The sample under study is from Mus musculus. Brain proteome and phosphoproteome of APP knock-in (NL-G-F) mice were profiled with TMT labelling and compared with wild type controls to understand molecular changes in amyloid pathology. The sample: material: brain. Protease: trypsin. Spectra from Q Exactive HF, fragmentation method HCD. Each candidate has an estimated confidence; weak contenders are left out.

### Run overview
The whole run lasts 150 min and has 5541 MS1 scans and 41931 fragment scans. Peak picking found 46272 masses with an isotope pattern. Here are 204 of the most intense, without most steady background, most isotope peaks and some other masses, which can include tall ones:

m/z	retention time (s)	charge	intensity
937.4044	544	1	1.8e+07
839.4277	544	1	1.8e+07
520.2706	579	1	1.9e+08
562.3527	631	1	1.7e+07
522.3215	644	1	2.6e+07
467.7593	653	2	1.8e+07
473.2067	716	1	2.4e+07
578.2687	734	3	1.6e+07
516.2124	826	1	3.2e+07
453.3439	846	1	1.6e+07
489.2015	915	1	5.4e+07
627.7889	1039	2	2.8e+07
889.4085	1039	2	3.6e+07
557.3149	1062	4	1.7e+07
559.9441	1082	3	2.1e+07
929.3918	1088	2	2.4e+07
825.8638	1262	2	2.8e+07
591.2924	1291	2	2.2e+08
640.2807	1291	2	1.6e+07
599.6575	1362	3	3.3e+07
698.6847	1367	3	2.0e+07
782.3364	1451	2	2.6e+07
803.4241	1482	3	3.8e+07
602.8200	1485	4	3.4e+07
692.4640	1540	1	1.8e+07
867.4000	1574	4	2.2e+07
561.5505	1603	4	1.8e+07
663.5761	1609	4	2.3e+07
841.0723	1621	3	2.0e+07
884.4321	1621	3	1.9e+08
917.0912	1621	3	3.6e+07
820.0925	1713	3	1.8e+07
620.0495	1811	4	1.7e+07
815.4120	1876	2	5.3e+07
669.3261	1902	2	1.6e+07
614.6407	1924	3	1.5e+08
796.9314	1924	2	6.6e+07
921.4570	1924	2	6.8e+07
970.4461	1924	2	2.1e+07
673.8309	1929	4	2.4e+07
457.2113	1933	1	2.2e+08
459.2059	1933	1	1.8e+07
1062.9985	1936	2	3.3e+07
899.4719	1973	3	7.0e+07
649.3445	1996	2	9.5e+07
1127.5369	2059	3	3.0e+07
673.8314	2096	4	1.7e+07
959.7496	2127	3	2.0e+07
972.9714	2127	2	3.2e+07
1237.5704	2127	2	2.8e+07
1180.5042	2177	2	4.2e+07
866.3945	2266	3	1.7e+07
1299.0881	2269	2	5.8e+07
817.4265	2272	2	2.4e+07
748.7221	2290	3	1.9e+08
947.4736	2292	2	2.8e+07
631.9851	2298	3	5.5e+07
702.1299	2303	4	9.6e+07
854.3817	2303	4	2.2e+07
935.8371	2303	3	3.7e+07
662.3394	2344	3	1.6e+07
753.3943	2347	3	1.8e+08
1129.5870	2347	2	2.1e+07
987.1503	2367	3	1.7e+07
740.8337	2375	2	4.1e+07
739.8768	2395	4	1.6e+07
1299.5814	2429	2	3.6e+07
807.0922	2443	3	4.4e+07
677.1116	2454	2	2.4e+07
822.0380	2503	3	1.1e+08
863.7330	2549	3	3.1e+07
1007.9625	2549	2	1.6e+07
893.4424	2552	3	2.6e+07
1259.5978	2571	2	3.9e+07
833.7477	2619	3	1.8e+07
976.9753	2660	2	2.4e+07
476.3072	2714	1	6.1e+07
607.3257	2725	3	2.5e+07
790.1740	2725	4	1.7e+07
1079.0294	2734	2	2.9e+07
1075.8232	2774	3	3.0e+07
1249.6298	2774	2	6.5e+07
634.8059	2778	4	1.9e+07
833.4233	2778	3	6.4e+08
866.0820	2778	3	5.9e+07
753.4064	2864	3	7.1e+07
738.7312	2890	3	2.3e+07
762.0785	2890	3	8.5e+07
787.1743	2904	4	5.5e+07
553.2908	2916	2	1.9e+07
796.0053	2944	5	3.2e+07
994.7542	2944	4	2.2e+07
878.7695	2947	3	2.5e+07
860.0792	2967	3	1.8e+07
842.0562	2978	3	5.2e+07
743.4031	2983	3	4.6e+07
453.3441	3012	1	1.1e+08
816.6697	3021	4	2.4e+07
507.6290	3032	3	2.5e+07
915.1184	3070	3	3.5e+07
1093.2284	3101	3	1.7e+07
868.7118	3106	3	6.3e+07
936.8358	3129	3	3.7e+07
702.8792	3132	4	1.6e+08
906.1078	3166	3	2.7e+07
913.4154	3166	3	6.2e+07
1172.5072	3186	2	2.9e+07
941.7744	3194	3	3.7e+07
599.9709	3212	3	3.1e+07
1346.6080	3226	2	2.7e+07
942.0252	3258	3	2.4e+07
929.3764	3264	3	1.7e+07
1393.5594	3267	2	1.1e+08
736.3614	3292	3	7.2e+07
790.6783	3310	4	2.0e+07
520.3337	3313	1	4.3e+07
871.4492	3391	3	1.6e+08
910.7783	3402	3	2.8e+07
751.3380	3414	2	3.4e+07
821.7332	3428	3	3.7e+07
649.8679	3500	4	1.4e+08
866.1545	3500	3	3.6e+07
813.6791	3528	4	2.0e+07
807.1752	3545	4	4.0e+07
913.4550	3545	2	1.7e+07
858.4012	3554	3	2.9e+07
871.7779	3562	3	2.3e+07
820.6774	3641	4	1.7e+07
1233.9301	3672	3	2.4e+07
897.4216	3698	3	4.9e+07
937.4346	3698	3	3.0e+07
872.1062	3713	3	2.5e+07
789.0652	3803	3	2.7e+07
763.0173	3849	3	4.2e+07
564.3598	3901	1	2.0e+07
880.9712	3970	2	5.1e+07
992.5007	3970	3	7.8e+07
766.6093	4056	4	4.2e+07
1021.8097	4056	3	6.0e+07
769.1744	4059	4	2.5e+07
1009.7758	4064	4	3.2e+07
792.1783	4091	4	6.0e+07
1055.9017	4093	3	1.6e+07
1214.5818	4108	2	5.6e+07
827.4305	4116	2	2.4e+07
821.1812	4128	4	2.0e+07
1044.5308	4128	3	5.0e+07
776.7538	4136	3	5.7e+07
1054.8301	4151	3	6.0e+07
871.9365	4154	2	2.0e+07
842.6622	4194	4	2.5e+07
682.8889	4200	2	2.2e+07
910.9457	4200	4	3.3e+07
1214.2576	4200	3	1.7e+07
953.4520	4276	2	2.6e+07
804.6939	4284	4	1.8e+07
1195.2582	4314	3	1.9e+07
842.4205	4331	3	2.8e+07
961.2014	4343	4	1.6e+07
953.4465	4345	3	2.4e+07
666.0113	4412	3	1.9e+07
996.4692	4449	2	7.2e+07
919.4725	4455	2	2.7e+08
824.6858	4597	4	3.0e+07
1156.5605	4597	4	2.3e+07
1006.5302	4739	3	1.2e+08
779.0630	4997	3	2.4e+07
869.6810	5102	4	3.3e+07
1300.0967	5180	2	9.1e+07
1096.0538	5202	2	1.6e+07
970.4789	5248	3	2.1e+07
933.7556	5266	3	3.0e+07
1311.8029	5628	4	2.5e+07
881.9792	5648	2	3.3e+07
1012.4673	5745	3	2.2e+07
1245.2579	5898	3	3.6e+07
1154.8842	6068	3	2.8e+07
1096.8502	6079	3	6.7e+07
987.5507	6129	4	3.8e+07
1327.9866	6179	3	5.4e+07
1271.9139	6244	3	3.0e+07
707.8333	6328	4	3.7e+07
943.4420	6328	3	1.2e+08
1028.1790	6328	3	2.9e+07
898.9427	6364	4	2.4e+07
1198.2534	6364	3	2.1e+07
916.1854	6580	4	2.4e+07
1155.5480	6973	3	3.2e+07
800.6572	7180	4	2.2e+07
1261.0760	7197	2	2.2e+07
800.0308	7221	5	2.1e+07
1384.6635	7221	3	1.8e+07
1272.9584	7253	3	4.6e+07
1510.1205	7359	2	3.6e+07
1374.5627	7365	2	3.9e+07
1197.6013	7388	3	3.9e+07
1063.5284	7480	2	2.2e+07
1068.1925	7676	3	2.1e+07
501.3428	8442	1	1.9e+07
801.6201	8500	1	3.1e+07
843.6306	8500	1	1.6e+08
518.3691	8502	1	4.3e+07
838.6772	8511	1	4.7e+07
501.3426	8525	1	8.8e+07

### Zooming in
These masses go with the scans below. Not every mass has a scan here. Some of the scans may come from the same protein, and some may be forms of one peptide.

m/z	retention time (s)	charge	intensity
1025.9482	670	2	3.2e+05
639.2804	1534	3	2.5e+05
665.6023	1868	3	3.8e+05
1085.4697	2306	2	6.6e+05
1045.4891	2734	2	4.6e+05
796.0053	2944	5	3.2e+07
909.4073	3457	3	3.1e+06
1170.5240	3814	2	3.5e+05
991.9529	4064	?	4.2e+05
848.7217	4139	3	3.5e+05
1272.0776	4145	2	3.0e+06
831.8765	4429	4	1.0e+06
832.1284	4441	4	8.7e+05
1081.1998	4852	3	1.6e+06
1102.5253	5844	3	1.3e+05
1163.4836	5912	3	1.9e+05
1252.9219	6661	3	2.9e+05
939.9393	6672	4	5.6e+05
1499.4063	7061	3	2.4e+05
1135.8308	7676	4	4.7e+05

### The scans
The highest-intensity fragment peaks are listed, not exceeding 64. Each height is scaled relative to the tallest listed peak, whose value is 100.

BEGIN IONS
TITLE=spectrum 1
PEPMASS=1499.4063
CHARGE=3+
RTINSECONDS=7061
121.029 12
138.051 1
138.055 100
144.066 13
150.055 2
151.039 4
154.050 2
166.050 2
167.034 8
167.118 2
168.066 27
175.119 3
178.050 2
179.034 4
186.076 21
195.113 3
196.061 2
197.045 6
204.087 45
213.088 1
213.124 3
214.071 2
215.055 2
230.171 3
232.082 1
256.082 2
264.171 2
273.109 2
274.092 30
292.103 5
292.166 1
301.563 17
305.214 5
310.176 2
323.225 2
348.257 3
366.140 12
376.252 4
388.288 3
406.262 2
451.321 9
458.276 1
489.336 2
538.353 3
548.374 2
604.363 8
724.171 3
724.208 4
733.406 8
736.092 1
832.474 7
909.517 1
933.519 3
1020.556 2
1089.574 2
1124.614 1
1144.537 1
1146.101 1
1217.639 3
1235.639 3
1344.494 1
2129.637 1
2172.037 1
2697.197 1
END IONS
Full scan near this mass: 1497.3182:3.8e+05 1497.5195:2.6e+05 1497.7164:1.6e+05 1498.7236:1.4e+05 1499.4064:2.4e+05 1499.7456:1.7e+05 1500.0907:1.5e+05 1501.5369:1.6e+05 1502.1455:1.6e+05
Rank 1: (+304.21)-ALDEVTSSQPPPPPPPPPPTQEAQETT(+79.97)PSLDEELSK(+304.21) as its M+1 isotope (confidence 0.40); else (+304.21)-ALDEVTSSQPPPPPPPPPPTQEAQETTPS(+79.97)LDEELSK(+304.21) as its M+1 isotope (confidence 0.20); else (+304.21)-ALDEVTSSQPPPPPPPPPPTQEAQET(+79.97)TPSLDEELSK(+304.21) as its M+1 isotope (confidence 0.15); else (+304.21)-ALDEVTSSQPPPPPPPPPPT(+79.97)QEAQ(+0.98)ETTPSLDEELSK(+304.21) (confidence 0.05)
Source protein: Drebrin (Dbn1, Q9QXS6), if the peptide is right
Peak labels (best match): y1 at 451.321 | y2 at 538.353 | y5 at 909.517 | b1 at 376.252 | b2 at 489.336 | b3 at 604.363 | b4 at 733.406 | b5 at 832.474 | b6 at 933.519 | b7 at 1020.556 | b9 at 1235.639 | b8-H2O at 1089.574 | b9-H2O at 1217.639 | a1 at 348.257 | cleaved tag at 305.214

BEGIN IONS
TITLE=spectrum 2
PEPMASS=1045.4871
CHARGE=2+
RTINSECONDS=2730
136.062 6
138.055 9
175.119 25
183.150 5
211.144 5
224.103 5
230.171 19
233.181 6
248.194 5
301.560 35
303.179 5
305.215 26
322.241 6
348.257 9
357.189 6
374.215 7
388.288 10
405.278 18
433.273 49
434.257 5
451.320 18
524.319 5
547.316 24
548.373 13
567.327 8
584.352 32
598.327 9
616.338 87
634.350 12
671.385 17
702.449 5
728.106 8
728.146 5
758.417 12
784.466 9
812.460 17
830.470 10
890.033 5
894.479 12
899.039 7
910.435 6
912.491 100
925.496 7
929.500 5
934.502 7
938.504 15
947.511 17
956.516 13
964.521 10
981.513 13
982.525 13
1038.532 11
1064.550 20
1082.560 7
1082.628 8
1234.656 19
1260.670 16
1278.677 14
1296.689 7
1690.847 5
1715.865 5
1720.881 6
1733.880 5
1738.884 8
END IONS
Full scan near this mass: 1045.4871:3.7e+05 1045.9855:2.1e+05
Rank 1: (+304.21)-QNS(+79.97)PVTS(+79.97)PGSSPLAQR (confidence 0.98)
Source protein: E3 ubiquitin-protein ligase CBL-B (Cblb, Q3TTA7)
Peak labels: y1 at 175.119 | y2 at 303.179 | y3 at 374.215 | y5 at 584.352 | y6 at 671.385 | y7 at 758.417 | y9 at 912.491 | b1 at 433.273 | b2 at 547.316 | b5 at 910.435 | y3-NH3 at 357.189 | y5-NH3 at 567.327 | y9-H2O at 894.479 | y10-H3PO4 at 981.513 | y11-H3PO4 at 1082.560 | y13-H3PO4 at 1278.677 | b3-H3PO4 at 616.338 | b5-H3PO4 at 812.460 | a1 at 405.278 | int. PL-CO at 183.150 | int. PL at 211.144 | cleaved tag at 305.215

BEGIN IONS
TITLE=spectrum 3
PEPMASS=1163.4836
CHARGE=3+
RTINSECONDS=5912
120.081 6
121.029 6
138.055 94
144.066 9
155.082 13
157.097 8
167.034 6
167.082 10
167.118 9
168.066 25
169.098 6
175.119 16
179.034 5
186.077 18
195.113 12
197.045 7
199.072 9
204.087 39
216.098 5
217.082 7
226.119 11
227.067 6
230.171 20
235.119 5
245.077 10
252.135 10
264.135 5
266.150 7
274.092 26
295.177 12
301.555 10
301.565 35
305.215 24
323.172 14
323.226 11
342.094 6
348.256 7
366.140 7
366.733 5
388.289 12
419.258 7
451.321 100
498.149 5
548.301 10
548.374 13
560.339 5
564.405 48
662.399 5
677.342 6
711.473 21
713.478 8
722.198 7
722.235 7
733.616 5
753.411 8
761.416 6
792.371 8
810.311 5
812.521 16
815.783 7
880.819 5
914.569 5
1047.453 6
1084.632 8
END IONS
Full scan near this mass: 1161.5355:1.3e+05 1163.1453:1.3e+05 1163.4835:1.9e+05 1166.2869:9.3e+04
Rank 1: (+304.21)-NEEDS(+79.97)EGS(+79.97)SDEDEDEDGVGNTTFLK(+304.21) as its M+2 isotope (confidence 0.45); else (+304.21)-NEEDS(+79.97)EGSS(+79.97)DEDEDEDGVGNTTFLK(+304.21) as its M+2 isotope (confidence 0.40)
Source protein: Eukaryotic translation initiation factor 3 subunit C (Eif3c, Q8R1B4)
Peak labels (best match): y1 at 451.321 | y2 at 564.405 | y3 at 711.473 | y4 at 812.521 | y7 at 1084.632 | b1 at 419.258 | b2 at 548.301 | b3 at 677.342 | b4 at 792.371 | b7-H3PO4 at 1047.453 | Imm-F at 120.081 | cleaved tag at 305.215

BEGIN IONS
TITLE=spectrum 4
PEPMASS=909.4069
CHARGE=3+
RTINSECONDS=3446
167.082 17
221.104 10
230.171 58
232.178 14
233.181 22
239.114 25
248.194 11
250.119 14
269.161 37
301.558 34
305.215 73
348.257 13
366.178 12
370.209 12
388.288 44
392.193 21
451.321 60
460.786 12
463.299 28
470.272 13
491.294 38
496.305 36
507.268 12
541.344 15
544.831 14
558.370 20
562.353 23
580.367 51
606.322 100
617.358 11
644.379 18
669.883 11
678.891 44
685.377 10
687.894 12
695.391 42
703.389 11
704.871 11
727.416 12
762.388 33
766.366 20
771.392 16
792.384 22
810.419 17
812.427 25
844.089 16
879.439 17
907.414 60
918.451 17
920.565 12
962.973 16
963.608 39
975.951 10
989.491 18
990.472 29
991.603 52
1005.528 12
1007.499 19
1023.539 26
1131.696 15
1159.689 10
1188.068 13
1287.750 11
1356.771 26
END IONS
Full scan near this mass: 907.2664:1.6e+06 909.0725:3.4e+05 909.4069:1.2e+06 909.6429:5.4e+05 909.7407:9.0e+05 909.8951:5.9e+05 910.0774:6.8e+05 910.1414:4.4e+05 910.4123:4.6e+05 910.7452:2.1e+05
Rank 1: (+304.21)-WDGEDK(+304.21)S(+79.97)DQS(+79.97)DDEK(+304.21) (confidence 0.99)
Source protein: RNA polymerase-associated protein LEO1 (Leo1, Q5XJE5)
Peak labels: y1 at 451.321 | y2 at 580.367 | y3 at 695.391 | y4 at 810.419 | b1 at 491.294 | b2 at 606.322 | b4 at 792.384 | b5 at 907.414 | y2-H2O at 562.353 | y5-H3PO4 at 879.439 | y6-H3PO4 at 1007.499 | b7-H3PO4²⁺ at 704.871 | b8-H3PO4²⁺ at 762.388 | a1 at 463.299 | cleaved tag at 305.215

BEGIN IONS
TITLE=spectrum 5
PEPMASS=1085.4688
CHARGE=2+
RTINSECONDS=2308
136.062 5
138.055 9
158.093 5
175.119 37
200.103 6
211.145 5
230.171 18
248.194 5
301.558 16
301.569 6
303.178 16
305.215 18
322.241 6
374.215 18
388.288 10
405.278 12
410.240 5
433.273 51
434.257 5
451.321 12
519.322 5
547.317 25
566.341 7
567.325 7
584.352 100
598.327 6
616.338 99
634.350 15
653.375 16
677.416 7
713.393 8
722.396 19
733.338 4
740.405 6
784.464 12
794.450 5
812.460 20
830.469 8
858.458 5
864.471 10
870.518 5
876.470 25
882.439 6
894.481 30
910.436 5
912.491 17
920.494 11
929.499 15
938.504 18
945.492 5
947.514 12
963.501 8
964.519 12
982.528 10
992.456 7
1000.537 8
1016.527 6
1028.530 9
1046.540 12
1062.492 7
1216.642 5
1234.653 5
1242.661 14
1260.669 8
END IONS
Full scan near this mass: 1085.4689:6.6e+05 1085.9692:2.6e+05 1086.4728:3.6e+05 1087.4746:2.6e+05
Relative to scan 2, this peptide measures about 79.96 Da heavier. Shared peaks include scan 2's b1, b2, b5, y1, y2, y3 and y5. Shifted by that mass: scan 2's y9 to 992.456.
Rank 1: (+304.21)-QNS(+79.97)PVTS(+79.97)PGSS(+79.97)PLAQR (confidence 0.65); else (+304.21)-QNSPVT(+79.97)S(+79.97)PGSS(+79.97)PLAQR (confidence 0.30)
Source protein: E3 ubiquitin-protein ligase CBL-B (Cblb, Q3TTA7)
Peak labels (best match): y1 at 175.119 | y2 at 303.178 | y3 at 374.215 | y5 at 584.352 | y9 at 992.456 | b1 at 433.273 | b2 at 547.317 | b5 at 910.436 | y1-NH3 at 158.093 | y5-NH3 at 567.325 | y6-H3PO4 at 653.375 | y6-H2O at 733.338 | y7-H3PO4 at 740.405 | y9-H3PO4 at 894.481 | b3-H3PO4 at 616.338 | b4-H3PO4 at 713.393 | b5-H3PO4 at 812.460 | a1 at 405.278 | a2 at 519.322 | a5 at 882.439 | int. AQ at 200.103 | int. PL at 211.145 | int. PLAQ at 410.240 | cleaved tag at 305.215

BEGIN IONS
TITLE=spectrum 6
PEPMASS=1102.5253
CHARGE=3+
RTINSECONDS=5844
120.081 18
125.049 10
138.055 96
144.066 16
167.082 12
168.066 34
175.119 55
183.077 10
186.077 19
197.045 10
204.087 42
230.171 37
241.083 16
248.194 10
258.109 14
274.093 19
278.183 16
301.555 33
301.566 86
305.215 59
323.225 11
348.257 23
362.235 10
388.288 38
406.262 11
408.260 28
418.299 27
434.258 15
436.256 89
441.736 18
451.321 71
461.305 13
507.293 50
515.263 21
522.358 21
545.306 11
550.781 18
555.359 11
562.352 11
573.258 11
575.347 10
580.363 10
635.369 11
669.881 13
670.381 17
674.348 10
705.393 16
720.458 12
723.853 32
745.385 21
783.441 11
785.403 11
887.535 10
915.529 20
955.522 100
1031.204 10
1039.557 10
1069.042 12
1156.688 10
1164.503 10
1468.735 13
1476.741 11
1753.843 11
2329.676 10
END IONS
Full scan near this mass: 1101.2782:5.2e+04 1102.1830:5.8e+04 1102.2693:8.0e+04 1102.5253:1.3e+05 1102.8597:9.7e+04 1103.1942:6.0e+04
Rank 1: (+304.21)-MAPTPIPTRS(+79.97)PSDSSTAST(+79.97)PIAEQIER as its M+1 isotope (confidence 0.40); else (+304.21)-MAPTPIPTRS(+79.97)PSDSSTAS(+79.97)TPIAEQIER as its M+1 isotope (confidence 0.10); else (+304.21)-MAPTPIPTRS(+79.97)PSDS(+79.97)STASTPIAEQIER as its M+1 isotope (confidence 0.10); else (+304.21)-MAPTPIPTRS(+79.97)PSDSS(+79.97)TASTPIAEQIER as its M+1 isotope (confidence 0.10)
Source protein: Drebrin (Dbn1, Q9QXS6), if the peptide is right
Peak labels (best match): y1 at 175.119 | y4 at 545.306 | y5 at 674.348 | y6 at 745.385 | y8 at 955.522 | b1 at 436.256 | b2 at 507.293 | b4 at 705.393 | b6 at 915.529 | b9²⁺ at 635.369 | b10-H3PO4²⁺ at 669.881 | a1 at 408.260 | a6 at 887.535 | cleaved tag at 305.215 | b10-H3PO4²⁺ 13C at 670.381

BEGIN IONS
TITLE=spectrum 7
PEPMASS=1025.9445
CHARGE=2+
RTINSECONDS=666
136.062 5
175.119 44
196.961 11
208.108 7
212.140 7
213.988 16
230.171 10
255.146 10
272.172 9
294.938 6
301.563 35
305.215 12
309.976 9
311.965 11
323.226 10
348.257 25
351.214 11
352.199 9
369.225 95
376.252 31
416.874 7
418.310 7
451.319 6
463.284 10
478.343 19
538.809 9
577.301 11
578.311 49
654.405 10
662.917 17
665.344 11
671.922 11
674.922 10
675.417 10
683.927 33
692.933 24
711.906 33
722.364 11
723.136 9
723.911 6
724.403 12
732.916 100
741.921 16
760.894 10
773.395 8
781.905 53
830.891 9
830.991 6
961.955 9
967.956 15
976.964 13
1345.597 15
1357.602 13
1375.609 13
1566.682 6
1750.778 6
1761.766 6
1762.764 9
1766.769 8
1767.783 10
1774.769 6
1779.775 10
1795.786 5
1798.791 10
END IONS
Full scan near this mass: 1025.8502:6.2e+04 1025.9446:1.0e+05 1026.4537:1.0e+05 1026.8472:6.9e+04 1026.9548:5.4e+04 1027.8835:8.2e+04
Rank 1: (+304.21)-ASDSGPSSSSSSSSS(+79.97)PPR (confidence 0.40); else (+304.21)-ASDSGPSS(+79.97)SSSSSSSPPR (confidence 0.10); else (+304.21)-ASDSGPS(+79.97)SSSSSSSSPPR (confidence 0.10); else (+304.21)-ASDSGPSSS(+79.97)SSSSSSPPR (confidence 0.05)
Source protein: Drebrin (Dbn1, Q9QXS6), if the peptide is right
Peak labels (best match): y1 at 175.119 | y2 at 272.172 | y3 at 369.225 | b1 at 376.252 | b2 at 463.284 | b3 at 578.311 | b4 at 665.344 | b5 at 722.364 | y2-NH3 at 255.146 | y3-H2O at 351.214 | y3-NH3 at 352.199 | y15-H3PO4 at 1375.609 | a1 at 348.257 | prec-H3PO4²⁺ at 976.964 | cleaved tag at 305.215

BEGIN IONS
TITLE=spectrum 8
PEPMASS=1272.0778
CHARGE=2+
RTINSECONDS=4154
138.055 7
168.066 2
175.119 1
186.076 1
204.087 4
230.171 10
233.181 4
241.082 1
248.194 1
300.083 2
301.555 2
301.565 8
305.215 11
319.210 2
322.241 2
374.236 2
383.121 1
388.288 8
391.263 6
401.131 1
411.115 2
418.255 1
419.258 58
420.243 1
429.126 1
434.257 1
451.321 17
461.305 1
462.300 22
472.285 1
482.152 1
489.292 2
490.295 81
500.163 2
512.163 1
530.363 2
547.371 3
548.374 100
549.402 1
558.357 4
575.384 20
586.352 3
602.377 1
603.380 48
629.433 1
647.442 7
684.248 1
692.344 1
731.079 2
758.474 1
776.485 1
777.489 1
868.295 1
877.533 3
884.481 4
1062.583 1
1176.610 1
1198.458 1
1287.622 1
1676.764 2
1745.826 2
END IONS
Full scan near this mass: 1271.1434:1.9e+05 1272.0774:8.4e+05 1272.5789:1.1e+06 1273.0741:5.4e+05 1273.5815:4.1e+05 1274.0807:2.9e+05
Rank 1: (+304.21)-NAIPS(+79.97)DSEADS(+79.97)DTEVPK(+304.21) (confidence 0.65); else (+304.21)-NAIPSDS(+79.97)EADS(+79.97)DTEVPK(+304.21) (confidence 0.20); else (+304.21)-NAIPS(+79.97)DS(+79.97)EADSDTEVPK(+304.21) (confidence 0.10)
Source protein: RNA polymerase-associated protein LEO1 (Leo1, Q5XJE5)
Peak labels (best match): y1 at 451.321 | y2 at 548.374 | y3 at 647.442 | y4 at 776.485 | y5 at 877.533 | b1 at 419.258 | b2 at 490.295 | b3 at 603.380 | y2-H2O at 530.363 | y3-H2O at 629.433 | y4-H2O at 758.474 | y8-H3PO4 at 1176.610 | b2-H2O at 472.285 | b3-NH3 at 586.352 | b6-H3PO4 at 884.481 | a1 at 391.263 | a2 at 462.300 | a3 at 575.384 | cleaved tag at 305.215

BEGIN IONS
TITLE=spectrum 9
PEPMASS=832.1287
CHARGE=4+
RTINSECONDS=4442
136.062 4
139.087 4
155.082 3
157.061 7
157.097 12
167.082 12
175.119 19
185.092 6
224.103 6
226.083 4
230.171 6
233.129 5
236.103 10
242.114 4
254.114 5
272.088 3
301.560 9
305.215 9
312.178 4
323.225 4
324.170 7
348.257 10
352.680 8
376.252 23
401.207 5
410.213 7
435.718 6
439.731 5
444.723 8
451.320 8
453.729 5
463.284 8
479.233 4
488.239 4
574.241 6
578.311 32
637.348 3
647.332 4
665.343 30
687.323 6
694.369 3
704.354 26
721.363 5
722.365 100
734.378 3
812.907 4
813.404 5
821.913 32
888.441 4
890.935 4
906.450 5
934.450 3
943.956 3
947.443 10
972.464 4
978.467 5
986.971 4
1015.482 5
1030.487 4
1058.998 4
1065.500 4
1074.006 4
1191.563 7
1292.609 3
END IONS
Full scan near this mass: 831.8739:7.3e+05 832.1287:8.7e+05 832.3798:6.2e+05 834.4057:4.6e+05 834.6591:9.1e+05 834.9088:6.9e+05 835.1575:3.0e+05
Rank 1: [+304.2071]-ASDSGPSSSSSSSSS[+79.9663]PPRTPFPYITC[+58.0055]HR as its M+1 isotope (confidence 0.50); else [+304.2071]-ASDSGPSSSSSS[+79.9663]SSSPPRTPFPYITC[+58.0055]HR as its M+1 isotope (confidence 0.15); else [+304.2071]-ASDSGPSSSSSSS[+79.9663]SSPPRTPFPYITC[+58.0055]HR as its M+1 isotope (confidence 0.10); else [+304.2071]-ASDSGPSSSSSSSS[+79.9663]SPPRTPFPYITC[+58.0055]HR as its M+1 isotope (confidence 0.10)
Source protein: Drebrin (Dbn1, Q9QXS6)
Peak labels (best match): y1 at 175.119 | y2 at 312.178 | y4 at 574.241 | y5 at 687.323 | y7 at 947.443 | y9 at 1191.563 | y10 at 1292.609 | y13²⁺ at 821.913 | b1 at 376.252 | b2 at 463.284 | b3 at 578.311 | b4 at 665.343 | b5 at 722.365 | b7 at 906.450 | y13-H2O²⁺ at 812.907 | y13-NH3²⁺ at 813.404 | y17-H3PO4²⁺ at 986.971 | y18-H3PO4²⁺ at 1030.487 | y19-H3PO4²⁺ at 1074.006 | b4-H2O at 647.332 | b5-H2O at 704.354 | b7-H2O at 888.441 | a1 at 348.257 | a4 at 637.348 | a5 at 694.369 | int. GP at 155.082 | int. PS-CO at 157.097 | int. PS-H2O at 167.082 | int. PS at 185.092 | int. SGP-H2O at 224.103 | int. SGP at 242.114 | cleaved tag at 305.215

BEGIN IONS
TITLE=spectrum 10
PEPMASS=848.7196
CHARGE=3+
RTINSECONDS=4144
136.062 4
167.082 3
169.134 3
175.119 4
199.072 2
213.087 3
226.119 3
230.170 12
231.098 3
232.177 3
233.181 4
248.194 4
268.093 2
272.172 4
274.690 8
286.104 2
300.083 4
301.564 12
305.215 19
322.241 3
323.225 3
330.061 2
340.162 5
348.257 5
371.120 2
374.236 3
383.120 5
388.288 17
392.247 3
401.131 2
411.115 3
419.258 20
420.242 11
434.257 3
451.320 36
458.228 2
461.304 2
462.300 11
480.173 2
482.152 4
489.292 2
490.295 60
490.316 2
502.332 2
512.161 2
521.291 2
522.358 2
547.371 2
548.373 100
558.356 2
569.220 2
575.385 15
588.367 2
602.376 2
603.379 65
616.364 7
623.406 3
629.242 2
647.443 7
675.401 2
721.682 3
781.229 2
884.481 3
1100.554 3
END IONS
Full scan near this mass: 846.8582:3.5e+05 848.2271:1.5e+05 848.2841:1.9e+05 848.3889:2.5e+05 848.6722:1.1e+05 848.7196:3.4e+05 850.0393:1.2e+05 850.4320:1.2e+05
Rank 1: (+304.21)-NAIPS(+79.97)DSEADS(+79.97)DTEVPK(+304.21) as its M+1 isotope (confidence 0.30); else (+304.21)-NAIPS(+79.97)DSEADSDT(+79.97)EVPK(+304.21) as its M+1 isotope (confidence 0.25); else (+304.21)-NAIPSDS(+79.97)EADS(+79.97)DTEVPK(+304.21) as its M+1 isotope (confidence 0.10); else (+304.21)-NAIPSDS(+79.97)EADSDT(+79.97)EVPK(+304.21) as its M+1 isotope (confidence 0.10)
Source protein: RNA polymerase-associated protein LEO1 (Leo1, Q5XJE5), if the peptide is right
Peak labels (best match): y1 at 451.320 | y2 at 548.373 | y2²⁺ at 274.690 | y3 at 647.443 | b1 at 419.258 | b2 at 490.295 | b3 at 603.379 | b6-H3PO4 at 884.481 | b8-H3PO4 at 1100.554 | a2 at 462.300 | a3 at 575.385 | int. TE-H2O at 213.087 | int. TE at 231.098 | cleaved tag at 305.215

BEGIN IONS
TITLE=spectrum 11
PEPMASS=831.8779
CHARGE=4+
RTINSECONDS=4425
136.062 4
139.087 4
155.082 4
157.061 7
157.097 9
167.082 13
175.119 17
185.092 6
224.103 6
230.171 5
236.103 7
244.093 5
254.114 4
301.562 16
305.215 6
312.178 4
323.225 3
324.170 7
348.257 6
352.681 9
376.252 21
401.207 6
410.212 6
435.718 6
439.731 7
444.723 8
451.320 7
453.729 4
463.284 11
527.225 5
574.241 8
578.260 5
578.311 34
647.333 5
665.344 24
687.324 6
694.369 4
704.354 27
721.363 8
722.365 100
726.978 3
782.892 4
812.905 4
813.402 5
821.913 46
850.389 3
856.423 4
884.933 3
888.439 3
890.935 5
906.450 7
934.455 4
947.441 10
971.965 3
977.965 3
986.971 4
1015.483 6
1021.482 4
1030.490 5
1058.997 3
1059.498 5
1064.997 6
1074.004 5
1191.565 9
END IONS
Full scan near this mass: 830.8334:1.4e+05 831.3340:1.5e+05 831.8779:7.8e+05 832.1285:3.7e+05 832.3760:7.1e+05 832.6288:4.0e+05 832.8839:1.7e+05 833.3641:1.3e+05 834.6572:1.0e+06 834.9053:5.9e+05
Rank 1: [+304.2071]-ASDSGPSSSSSSSSS[+79.9663]PPRTPFPYITC[+58.0055]HR (confidence 0.80)
Source protein: Drebrin (Dbn1, Q9QXS6), if the peptide is right
Peak labels: y1 at 175.119 | y2 at 312.178 | y4 at 574.241 | y5 at 687.324 | y6 at 850.389 | y7 at 947.441 | y9 at 1191.565 | y13²⁺ at 821.913 | b1 at 376.252 | b2 at 463.284 | b3 at 578.311 | b4 at 665.344 | b5 at 722.365 | b7 at 906.450 | y13-H2O²⁺ at 812.905 | y13-NH3²⁺ at 813.402 | y14-H3PO4²⁺ at 856.423 | y17-H3PO4²⁺ at 986.971 | y18-H3PO4²⁺ at 1030.490 | y19-H3PO4²⁺ at 1074.004 | b4-H2O at 647.333 | b5-H2O at 704.354 | b7-H2O at 888.439 | a1 at 348.257 | a5 at 694.369 | int. GP at 155.082 | int. PS-CO at 157.097 | int. PS-H2O at 167.082 | int. PS at 185.092 | cleaved tag at 305.215

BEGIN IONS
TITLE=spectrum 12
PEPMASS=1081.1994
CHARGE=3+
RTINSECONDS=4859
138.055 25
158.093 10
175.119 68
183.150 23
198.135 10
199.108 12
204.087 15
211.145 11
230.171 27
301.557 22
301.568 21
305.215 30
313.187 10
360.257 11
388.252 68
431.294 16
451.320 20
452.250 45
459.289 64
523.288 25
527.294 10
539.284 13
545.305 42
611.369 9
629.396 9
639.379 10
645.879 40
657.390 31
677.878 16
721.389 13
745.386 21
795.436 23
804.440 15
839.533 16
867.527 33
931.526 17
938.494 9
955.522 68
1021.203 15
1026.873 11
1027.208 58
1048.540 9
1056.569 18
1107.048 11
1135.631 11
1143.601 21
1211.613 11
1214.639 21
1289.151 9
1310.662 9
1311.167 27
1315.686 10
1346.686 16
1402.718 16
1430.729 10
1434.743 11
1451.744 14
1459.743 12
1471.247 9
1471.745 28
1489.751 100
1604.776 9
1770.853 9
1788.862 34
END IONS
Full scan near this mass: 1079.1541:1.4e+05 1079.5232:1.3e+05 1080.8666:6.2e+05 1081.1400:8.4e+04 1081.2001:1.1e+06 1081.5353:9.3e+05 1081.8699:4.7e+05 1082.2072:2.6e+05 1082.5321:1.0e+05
Rank 1: (+304.21)-M(+15.99)APTPIPTRS(+79.97)PSDSSTASTPIAEQIER as its M+1 isotope (confidence 0.95)
Source protein: Drebrin (Dbn1, Q9QXS6)
Peak labels: y1 at 175.119 | y4 at 545.305 | y6 at 745.386 | y8 at 955.522 | y9 at 1056.569 | y10 at 1143.601 | y11 at 1214.639 | y12 at 1315.686 | y13 at 1402.718 | y14 at 1489.751 | y15 at 1604.776 | y17 at 1788.862 | b1 at 452.250 | b2 at 523.288 | b4 at 721.389 | b6 at 931.526 | y1-NH3 at 158.093 | y4-H2O at 527.294 | y8-NH3 at 938.494 | y14-H2O at 1471.745 | y17-H2O at 1770.853 | y23-H3PO4²⁺ at 1211.613 | y25-H3PO4²⁺ at 1310.662 | b2-CH4SO at 459.289 | b4-CH4SO at 657.390 | b6-CH4SO at 867.527 | b10-H3PO4²⁺ at 677.878 | int. PI-CO at 183.150 | int. PT at 199.108 | int. PI at 211.145 | int. PIAEQ at 539.284 | cleaved tag at 305.215 | y25-H3PO4²⁺ 13C at 1311.167

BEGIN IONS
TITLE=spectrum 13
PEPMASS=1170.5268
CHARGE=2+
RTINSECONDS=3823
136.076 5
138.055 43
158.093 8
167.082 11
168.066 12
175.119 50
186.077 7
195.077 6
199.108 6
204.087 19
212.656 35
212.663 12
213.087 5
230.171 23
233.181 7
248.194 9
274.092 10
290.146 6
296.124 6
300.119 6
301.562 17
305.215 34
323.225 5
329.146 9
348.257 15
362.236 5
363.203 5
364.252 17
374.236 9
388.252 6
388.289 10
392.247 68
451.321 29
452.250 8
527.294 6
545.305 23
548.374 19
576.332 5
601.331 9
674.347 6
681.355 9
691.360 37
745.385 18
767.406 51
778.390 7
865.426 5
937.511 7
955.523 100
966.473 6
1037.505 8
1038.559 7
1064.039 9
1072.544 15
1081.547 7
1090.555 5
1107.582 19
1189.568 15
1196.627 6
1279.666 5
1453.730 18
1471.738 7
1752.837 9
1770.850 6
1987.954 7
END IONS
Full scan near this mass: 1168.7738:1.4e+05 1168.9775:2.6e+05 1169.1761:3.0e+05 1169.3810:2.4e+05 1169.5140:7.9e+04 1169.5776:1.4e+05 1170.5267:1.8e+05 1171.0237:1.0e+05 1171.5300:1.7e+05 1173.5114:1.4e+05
Rank 1: (+304.21)-SPSDSSTAS(+79.97)T(+79.97)PIAEQIER (confidence 0.90); else (+304.21)-SPSDSST(+79.97)AST(+79.97)PIAEQIER (confidence 0.05)
Source protein: Drebrin (Dbn1, Q9QXS6)
Peak labels (best match): y1 at 175.119 | y4 at 545.305 | y5 at 674.347 | y6 at 745.385 | y8 at 955.523 | b1 at 392.247 | b3 at 576.332 | b4 at 691.360 | b5 at 778.390 | b6 at 865.426 | b7 at 966.473 | b8 at 1037.505 | y1-NH3 at 158.093 | y4-H2O at 527.294 | y8-H2O at 937.511 | y9-H3PO4 at 1038.559 | a1 at 364.252 | int. PSD at 300.119 | int. AEQ at 329.146 | cleaved tag at 305.215

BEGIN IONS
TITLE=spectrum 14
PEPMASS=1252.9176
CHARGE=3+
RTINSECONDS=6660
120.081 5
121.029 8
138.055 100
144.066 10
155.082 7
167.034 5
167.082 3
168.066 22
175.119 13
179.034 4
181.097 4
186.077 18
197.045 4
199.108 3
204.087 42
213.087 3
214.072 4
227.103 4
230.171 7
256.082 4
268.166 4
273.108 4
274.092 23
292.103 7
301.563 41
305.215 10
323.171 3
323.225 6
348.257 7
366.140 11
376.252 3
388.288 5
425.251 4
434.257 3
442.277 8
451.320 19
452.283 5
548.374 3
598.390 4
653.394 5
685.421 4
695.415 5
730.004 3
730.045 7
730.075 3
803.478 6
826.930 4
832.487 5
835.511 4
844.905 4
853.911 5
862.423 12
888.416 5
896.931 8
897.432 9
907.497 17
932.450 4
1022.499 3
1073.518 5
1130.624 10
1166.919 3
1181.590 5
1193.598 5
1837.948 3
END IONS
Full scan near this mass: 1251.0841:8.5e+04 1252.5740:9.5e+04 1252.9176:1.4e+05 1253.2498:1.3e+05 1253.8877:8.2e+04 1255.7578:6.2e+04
Rank 1: (+304.21)-FSRPDESSQNRDS(+79.97)APTTPTS(+79.97)PTEFLTPGLR as its M+1 isotope (confidence 0.45); else (+304.21)-FSRPDESSQNRDS(+79.97)APTT(+79.97)PTSPTEFLTPGLR as its M+1 isotope (confidence 0.15); else (+304.21)-FSRPDESSQNRDS(+79.97)APTTPT(+79.97)SPTEFLTPGLR as its M+1 isotope (confidence 0.05); else (+304.21)-FSRPDES(+79.97)SQNRDSAPTTPTS(+79.97)PTEFLTPGLR as its M+1 isotope (confidence 0.05)
Source protein: Sacsin (Sacs, Q9JLC8), if the peptide is right
Peak labels (best match): y1 at 175.119 | y4 at 442.277 | y7 at 803.478 | y10 at 1130.624 | b1 at 452.283 | b3 at 695.415 | b5 at 907.497 | b12²⁺ at 862.423 | y4-NH3 at 425.251 | b12-NH3²⁺ at 853.911 | b13-H3PO4²⁺ at 896.931 | b14-H3PO4²⁺ at 932.450 | Imm-F at 120.081 | cleaved tag at 305.215 | b13-H3PO4²⁺ 13C at 897.432

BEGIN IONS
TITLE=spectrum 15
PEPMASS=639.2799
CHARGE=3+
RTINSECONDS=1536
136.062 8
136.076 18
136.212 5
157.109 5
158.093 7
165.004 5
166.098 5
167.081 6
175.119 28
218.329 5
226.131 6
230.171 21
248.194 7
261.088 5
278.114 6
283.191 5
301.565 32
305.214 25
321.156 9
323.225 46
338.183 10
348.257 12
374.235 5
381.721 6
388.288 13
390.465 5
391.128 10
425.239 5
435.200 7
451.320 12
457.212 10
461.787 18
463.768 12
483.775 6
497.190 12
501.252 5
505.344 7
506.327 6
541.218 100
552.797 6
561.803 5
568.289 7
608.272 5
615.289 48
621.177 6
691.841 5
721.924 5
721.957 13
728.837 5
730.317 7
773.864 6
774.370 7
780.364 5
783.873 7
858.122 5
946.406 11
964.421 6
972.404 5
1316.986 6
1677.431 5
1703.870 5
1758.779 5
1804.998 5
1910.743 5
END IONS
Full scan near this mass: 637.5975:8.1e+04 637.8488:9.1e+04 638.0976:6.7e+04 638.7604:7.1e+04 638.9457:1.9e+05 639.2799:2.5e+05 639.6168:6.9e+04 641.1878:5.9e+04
Rank 1: (+304.21)-S(+79.97)RS(+79.97)RSFDYNYR as its M+1 isotope (confidence 0.65); else (+304.21)-S(+79.97)RSRS(+79.97)FDYNYR as its M+1 isotope (confidence 0.15)
Source protein: Serine/arginine-rich splicing factor 10 (Srsf10, Q9R0U0), if the peptide is right
Peak labels (best match): y1 at 175.119 | y2 at 338.183 | y4 at 615.289 | y5 at 730.317 | y7 at 964.421 | y1-H2O at 157.109 | y1-NH3 at 158.093 | y2-NH3 at 321.156 | y3-NH3 at 435.200 | y7-H2O at 946.406 | Imm-Y at 136.076 | cleaved tag at 305.214

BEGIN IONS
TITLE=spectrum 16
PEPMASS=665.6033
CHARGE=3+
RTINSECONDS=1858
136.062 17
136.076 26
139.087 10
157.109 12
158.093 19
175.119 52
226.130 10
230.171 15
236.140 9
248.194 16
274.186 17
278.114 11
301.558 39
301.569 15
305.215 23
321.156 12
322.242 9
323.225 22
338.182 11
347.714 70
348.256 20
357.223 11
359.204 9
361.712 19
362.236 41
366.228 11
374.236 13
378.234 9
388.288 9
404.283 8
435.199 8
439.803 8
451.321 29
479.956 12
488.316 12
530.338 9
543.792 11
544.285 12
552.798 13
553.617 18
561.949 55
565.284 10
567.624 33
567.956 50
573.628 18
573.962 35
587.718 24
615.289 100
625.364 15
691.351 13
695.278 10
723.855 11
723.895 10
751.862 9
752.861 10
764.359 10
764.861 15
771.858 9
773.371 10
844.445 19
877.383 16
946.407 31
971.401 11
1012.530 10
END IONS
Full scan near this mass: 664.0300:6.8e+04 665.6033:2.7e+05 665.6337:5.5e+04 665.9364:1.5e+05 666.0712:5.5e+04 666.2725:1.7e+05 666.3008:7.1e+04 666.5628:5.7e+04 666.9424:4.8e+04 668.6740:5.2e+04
Rank 1: (+304.21)-S(+79.97)RS(+79.97)RS(+79.97)FDYNYR (confidence 0.98)
Source protein: Serine/arginine-rich splicing factor 10 (Srsf10, Q9R0U0)
Peak labels: y1 at 175.119 | y2 at 338.182 | y4 at 615.289 | y6 at 877.383 | y1-H2O at 157.109 | y1-NH3 at 158.093 | y2-NH3 at 321.156 | y3-NH3 at 435.199 | y7-H3PO4 at 946.407 | b2-H3PO4 at 530.338 | Imm-Y at 136.076 | cleaved tag at 305.215

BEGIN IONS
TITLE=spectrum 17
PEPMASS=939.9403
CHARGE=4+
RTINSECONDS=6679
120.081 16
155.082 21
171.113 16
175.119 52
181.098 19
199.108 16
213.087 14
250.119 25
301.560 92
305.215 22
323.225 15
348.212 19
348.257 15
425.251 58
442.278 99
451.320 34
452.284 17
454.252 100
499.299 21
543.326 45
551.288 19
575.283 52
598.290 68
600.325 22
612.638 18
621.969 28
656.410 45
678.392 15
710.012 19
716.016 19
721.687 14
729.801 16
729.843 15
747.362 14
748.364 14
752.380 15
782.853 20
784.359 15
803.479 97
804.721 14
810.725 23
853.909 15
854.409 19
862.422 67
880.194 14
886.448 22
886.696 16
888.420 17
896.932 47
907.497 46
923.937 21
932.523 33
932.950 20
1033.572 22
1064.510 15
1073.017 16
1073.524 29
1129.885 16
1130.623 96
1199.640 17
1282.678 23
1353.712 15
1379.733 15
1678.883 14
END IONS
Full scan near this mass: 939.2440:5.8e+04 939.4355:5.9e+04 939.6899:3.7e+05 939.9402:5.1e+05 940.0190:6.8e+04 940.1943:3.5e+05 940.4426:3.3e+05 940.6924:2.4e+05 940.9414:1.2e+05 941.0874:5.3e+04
Rank 1: (+304.21)-FSRPDESSQNRDS(+79.97)APTTPTS(+79.97)PTEFLTPGLR as its M+1 isotope (confidence 0.55); else (+304.21)-FSRPDESSQNRDSAPTT(+79.97)PTS(+79.97)PTEFLTPGLR as its M+1 isotope (confidence 0.25); else (+304.21)-FSRPDES(+79.97)SQNRDSAPTTPTS(+79.97)PTEFLTPGLR as its M+1 isotope (confidence 0.05); else (+304.21)-FSRPDESSQNRDSAPT(+79.97)TPTS(+79.97)PTEFLTPGLR as its M+1 isotope (confidence 0.05)
Source protein: Sacsin (Sacs, Q9JLC8)
Peak labels (best match): y1 at 175.119 | y4 at 442.278 | y5 at 543.326 | y6 at 656.410 | y7 at 803.479 | y8 at 932.523 | y9 at 1033.572 | y10 at 1130.623 | y13²⁺ at 748.364 | b1 at 452.284 | b3²⁺ at 348.212 | b5 at 907.497 | b5²⁺ at 454.252 | b12²⁺ at 862.422 | b12³⁺ at 575.283 | y4-NH3 at 425.251 | y11-H3PO4 at 1199.640 | y11-H3PO4²⁺ at 600.325 | b3-NH3 at 678.392 | b12-NH3²⁺ at 853.909 | b13-H3PO4²⁺ at 896.932 | int. PG at 155.082 | int. GL at 171.113 | int. PT-H2O at 181.098 | int. PT at 199.108 | int. PD at 213.087 | Imm-F at 120.081 | cleaved tag at 305.215 | b12-NH3²⁺ 13C at 854.409

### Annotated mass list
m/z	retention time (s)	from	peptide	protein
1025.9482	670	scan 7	(+304.21)-ASDSGPSSSSSSSSS(+79.97)PPR (only a guess)	Dbn1, if the peptide is right
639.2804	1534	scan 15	(+304.21)-S(+79.97)RS(+79.97)RSFDYNYR as its M+1 isotope (uncertain)	Srsf10, if the peptide is right
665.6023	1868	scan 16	(+304.21)-S(+79.97)RS(+79.97)RS(+79.97)FDYNYR	Srsf10
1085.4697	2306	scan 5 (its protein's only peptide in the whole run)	(+304.21)-QNS(+79.97)PVTS(+79.97)PGSS(+79.97)PLAQR (site uncertain)	Cblb (rests on one peptide)
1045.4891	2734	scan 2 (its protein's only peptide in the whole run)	(+304.21)-QNS(+79.97)PVTS(+79.97)PGSSPLAQR	Cblb (rests on one peptide)
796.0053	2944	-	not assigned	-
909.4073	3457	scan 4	(+304.21)-WDGEDK(+304.21)S(+79.97)DQS(+79.97)DDEK(+304.21)	Leo1
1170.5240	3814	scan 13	(+304.21)-SPSDSSTAS(+79.97)T(+79.97)PIAEQIER (site uncertain)	Dbn1
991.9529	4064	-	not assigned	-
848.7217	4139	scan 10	(+304.21)-NAIPS(+79.97)DSEADS(+79.97)DTEVPK(+304.21) as its M+1 isotope (only a guess)	Leo1, if the peptide is right
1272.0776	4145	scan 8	(+304.21)-NAIPS(+79.97)DSEADS(+79.97)DTEVPK(+304.21) (site uncertain)	Leo1
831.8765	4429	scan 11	[+304.2071]-ASDSGPSSSSSSSSS[+79.9663]PPRTPFPYITC[+58.0055]HR (uncertain)	Dbn1, if the peptide is right
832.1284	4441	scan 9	[+304.2071]-ASDSGPSSSSSSSSS[+79.9663]PPRTPFPYITC[+58.0055]HR as its M+1 isotope (site uncertain)	Dbn1
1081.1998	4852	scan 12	(+304.21)-M(+15.99)APTPIPTRS(+79.97)PSDSSTASTPIAEQIER as its M+1 isotope	Dbn1
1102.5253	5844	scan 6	(+304.21)-MAPTPIPTRS(+79.97)PSDSSTAST(+79.97)PIAEQIER as its M+1 isotope (only a guess)	Dbn1, if the peptide is right
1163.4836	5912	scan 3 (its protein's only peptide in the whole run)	(+304.21)-NEEDS(+79.97)EGS(+79.97)SDEDEDEDGVGNTTFLK(+304.21) as its M+2 isotope (site uncertain)	Eif3c (rests on one peptide)
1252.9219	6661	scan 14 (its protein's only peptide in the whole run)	(+304.21)-FSRPDESSQNRDS(+79.97)APTTPTS(+79.97)PTEFLTPGLR as its M+1 isotope (only a guess)	Sacs, if the peptide is right (rests on one peptide)
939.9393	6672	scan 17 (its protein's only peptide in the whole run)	(+304.21)-FSRPDESSQNRDS(+79.97)APTTPTS(+79.97)PTEFLTPGLR as its M+1 isotope (site uncertain)	Sacs (rests on one peptide)
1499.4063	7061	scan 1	(+304.21)-ALDEVTSSQPPPPPPPPPPTQEAQETT(+79.97)PSLDEELSK(+304.21) as its M+1 isotope (only a guess)	Dbn1, if the peptide is right
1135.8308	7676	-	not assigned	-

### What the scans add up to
- Scans 4 and 8: 2 peptides of RNA polymerase-associated protein LEO1 (Leo1, Q5XJE5). These scans cover residues 145-158 and 291-307 of its 667 residues. Scan 10 may belong here too.
- Scans 9, 12 and 13: 3 peptides of Drebrin (Dbn1, Q9QXS6). These scans cover residues 330-357 and 376-402 of its 706 residues. Scans 1, 6, 7 and 11 may belong here too.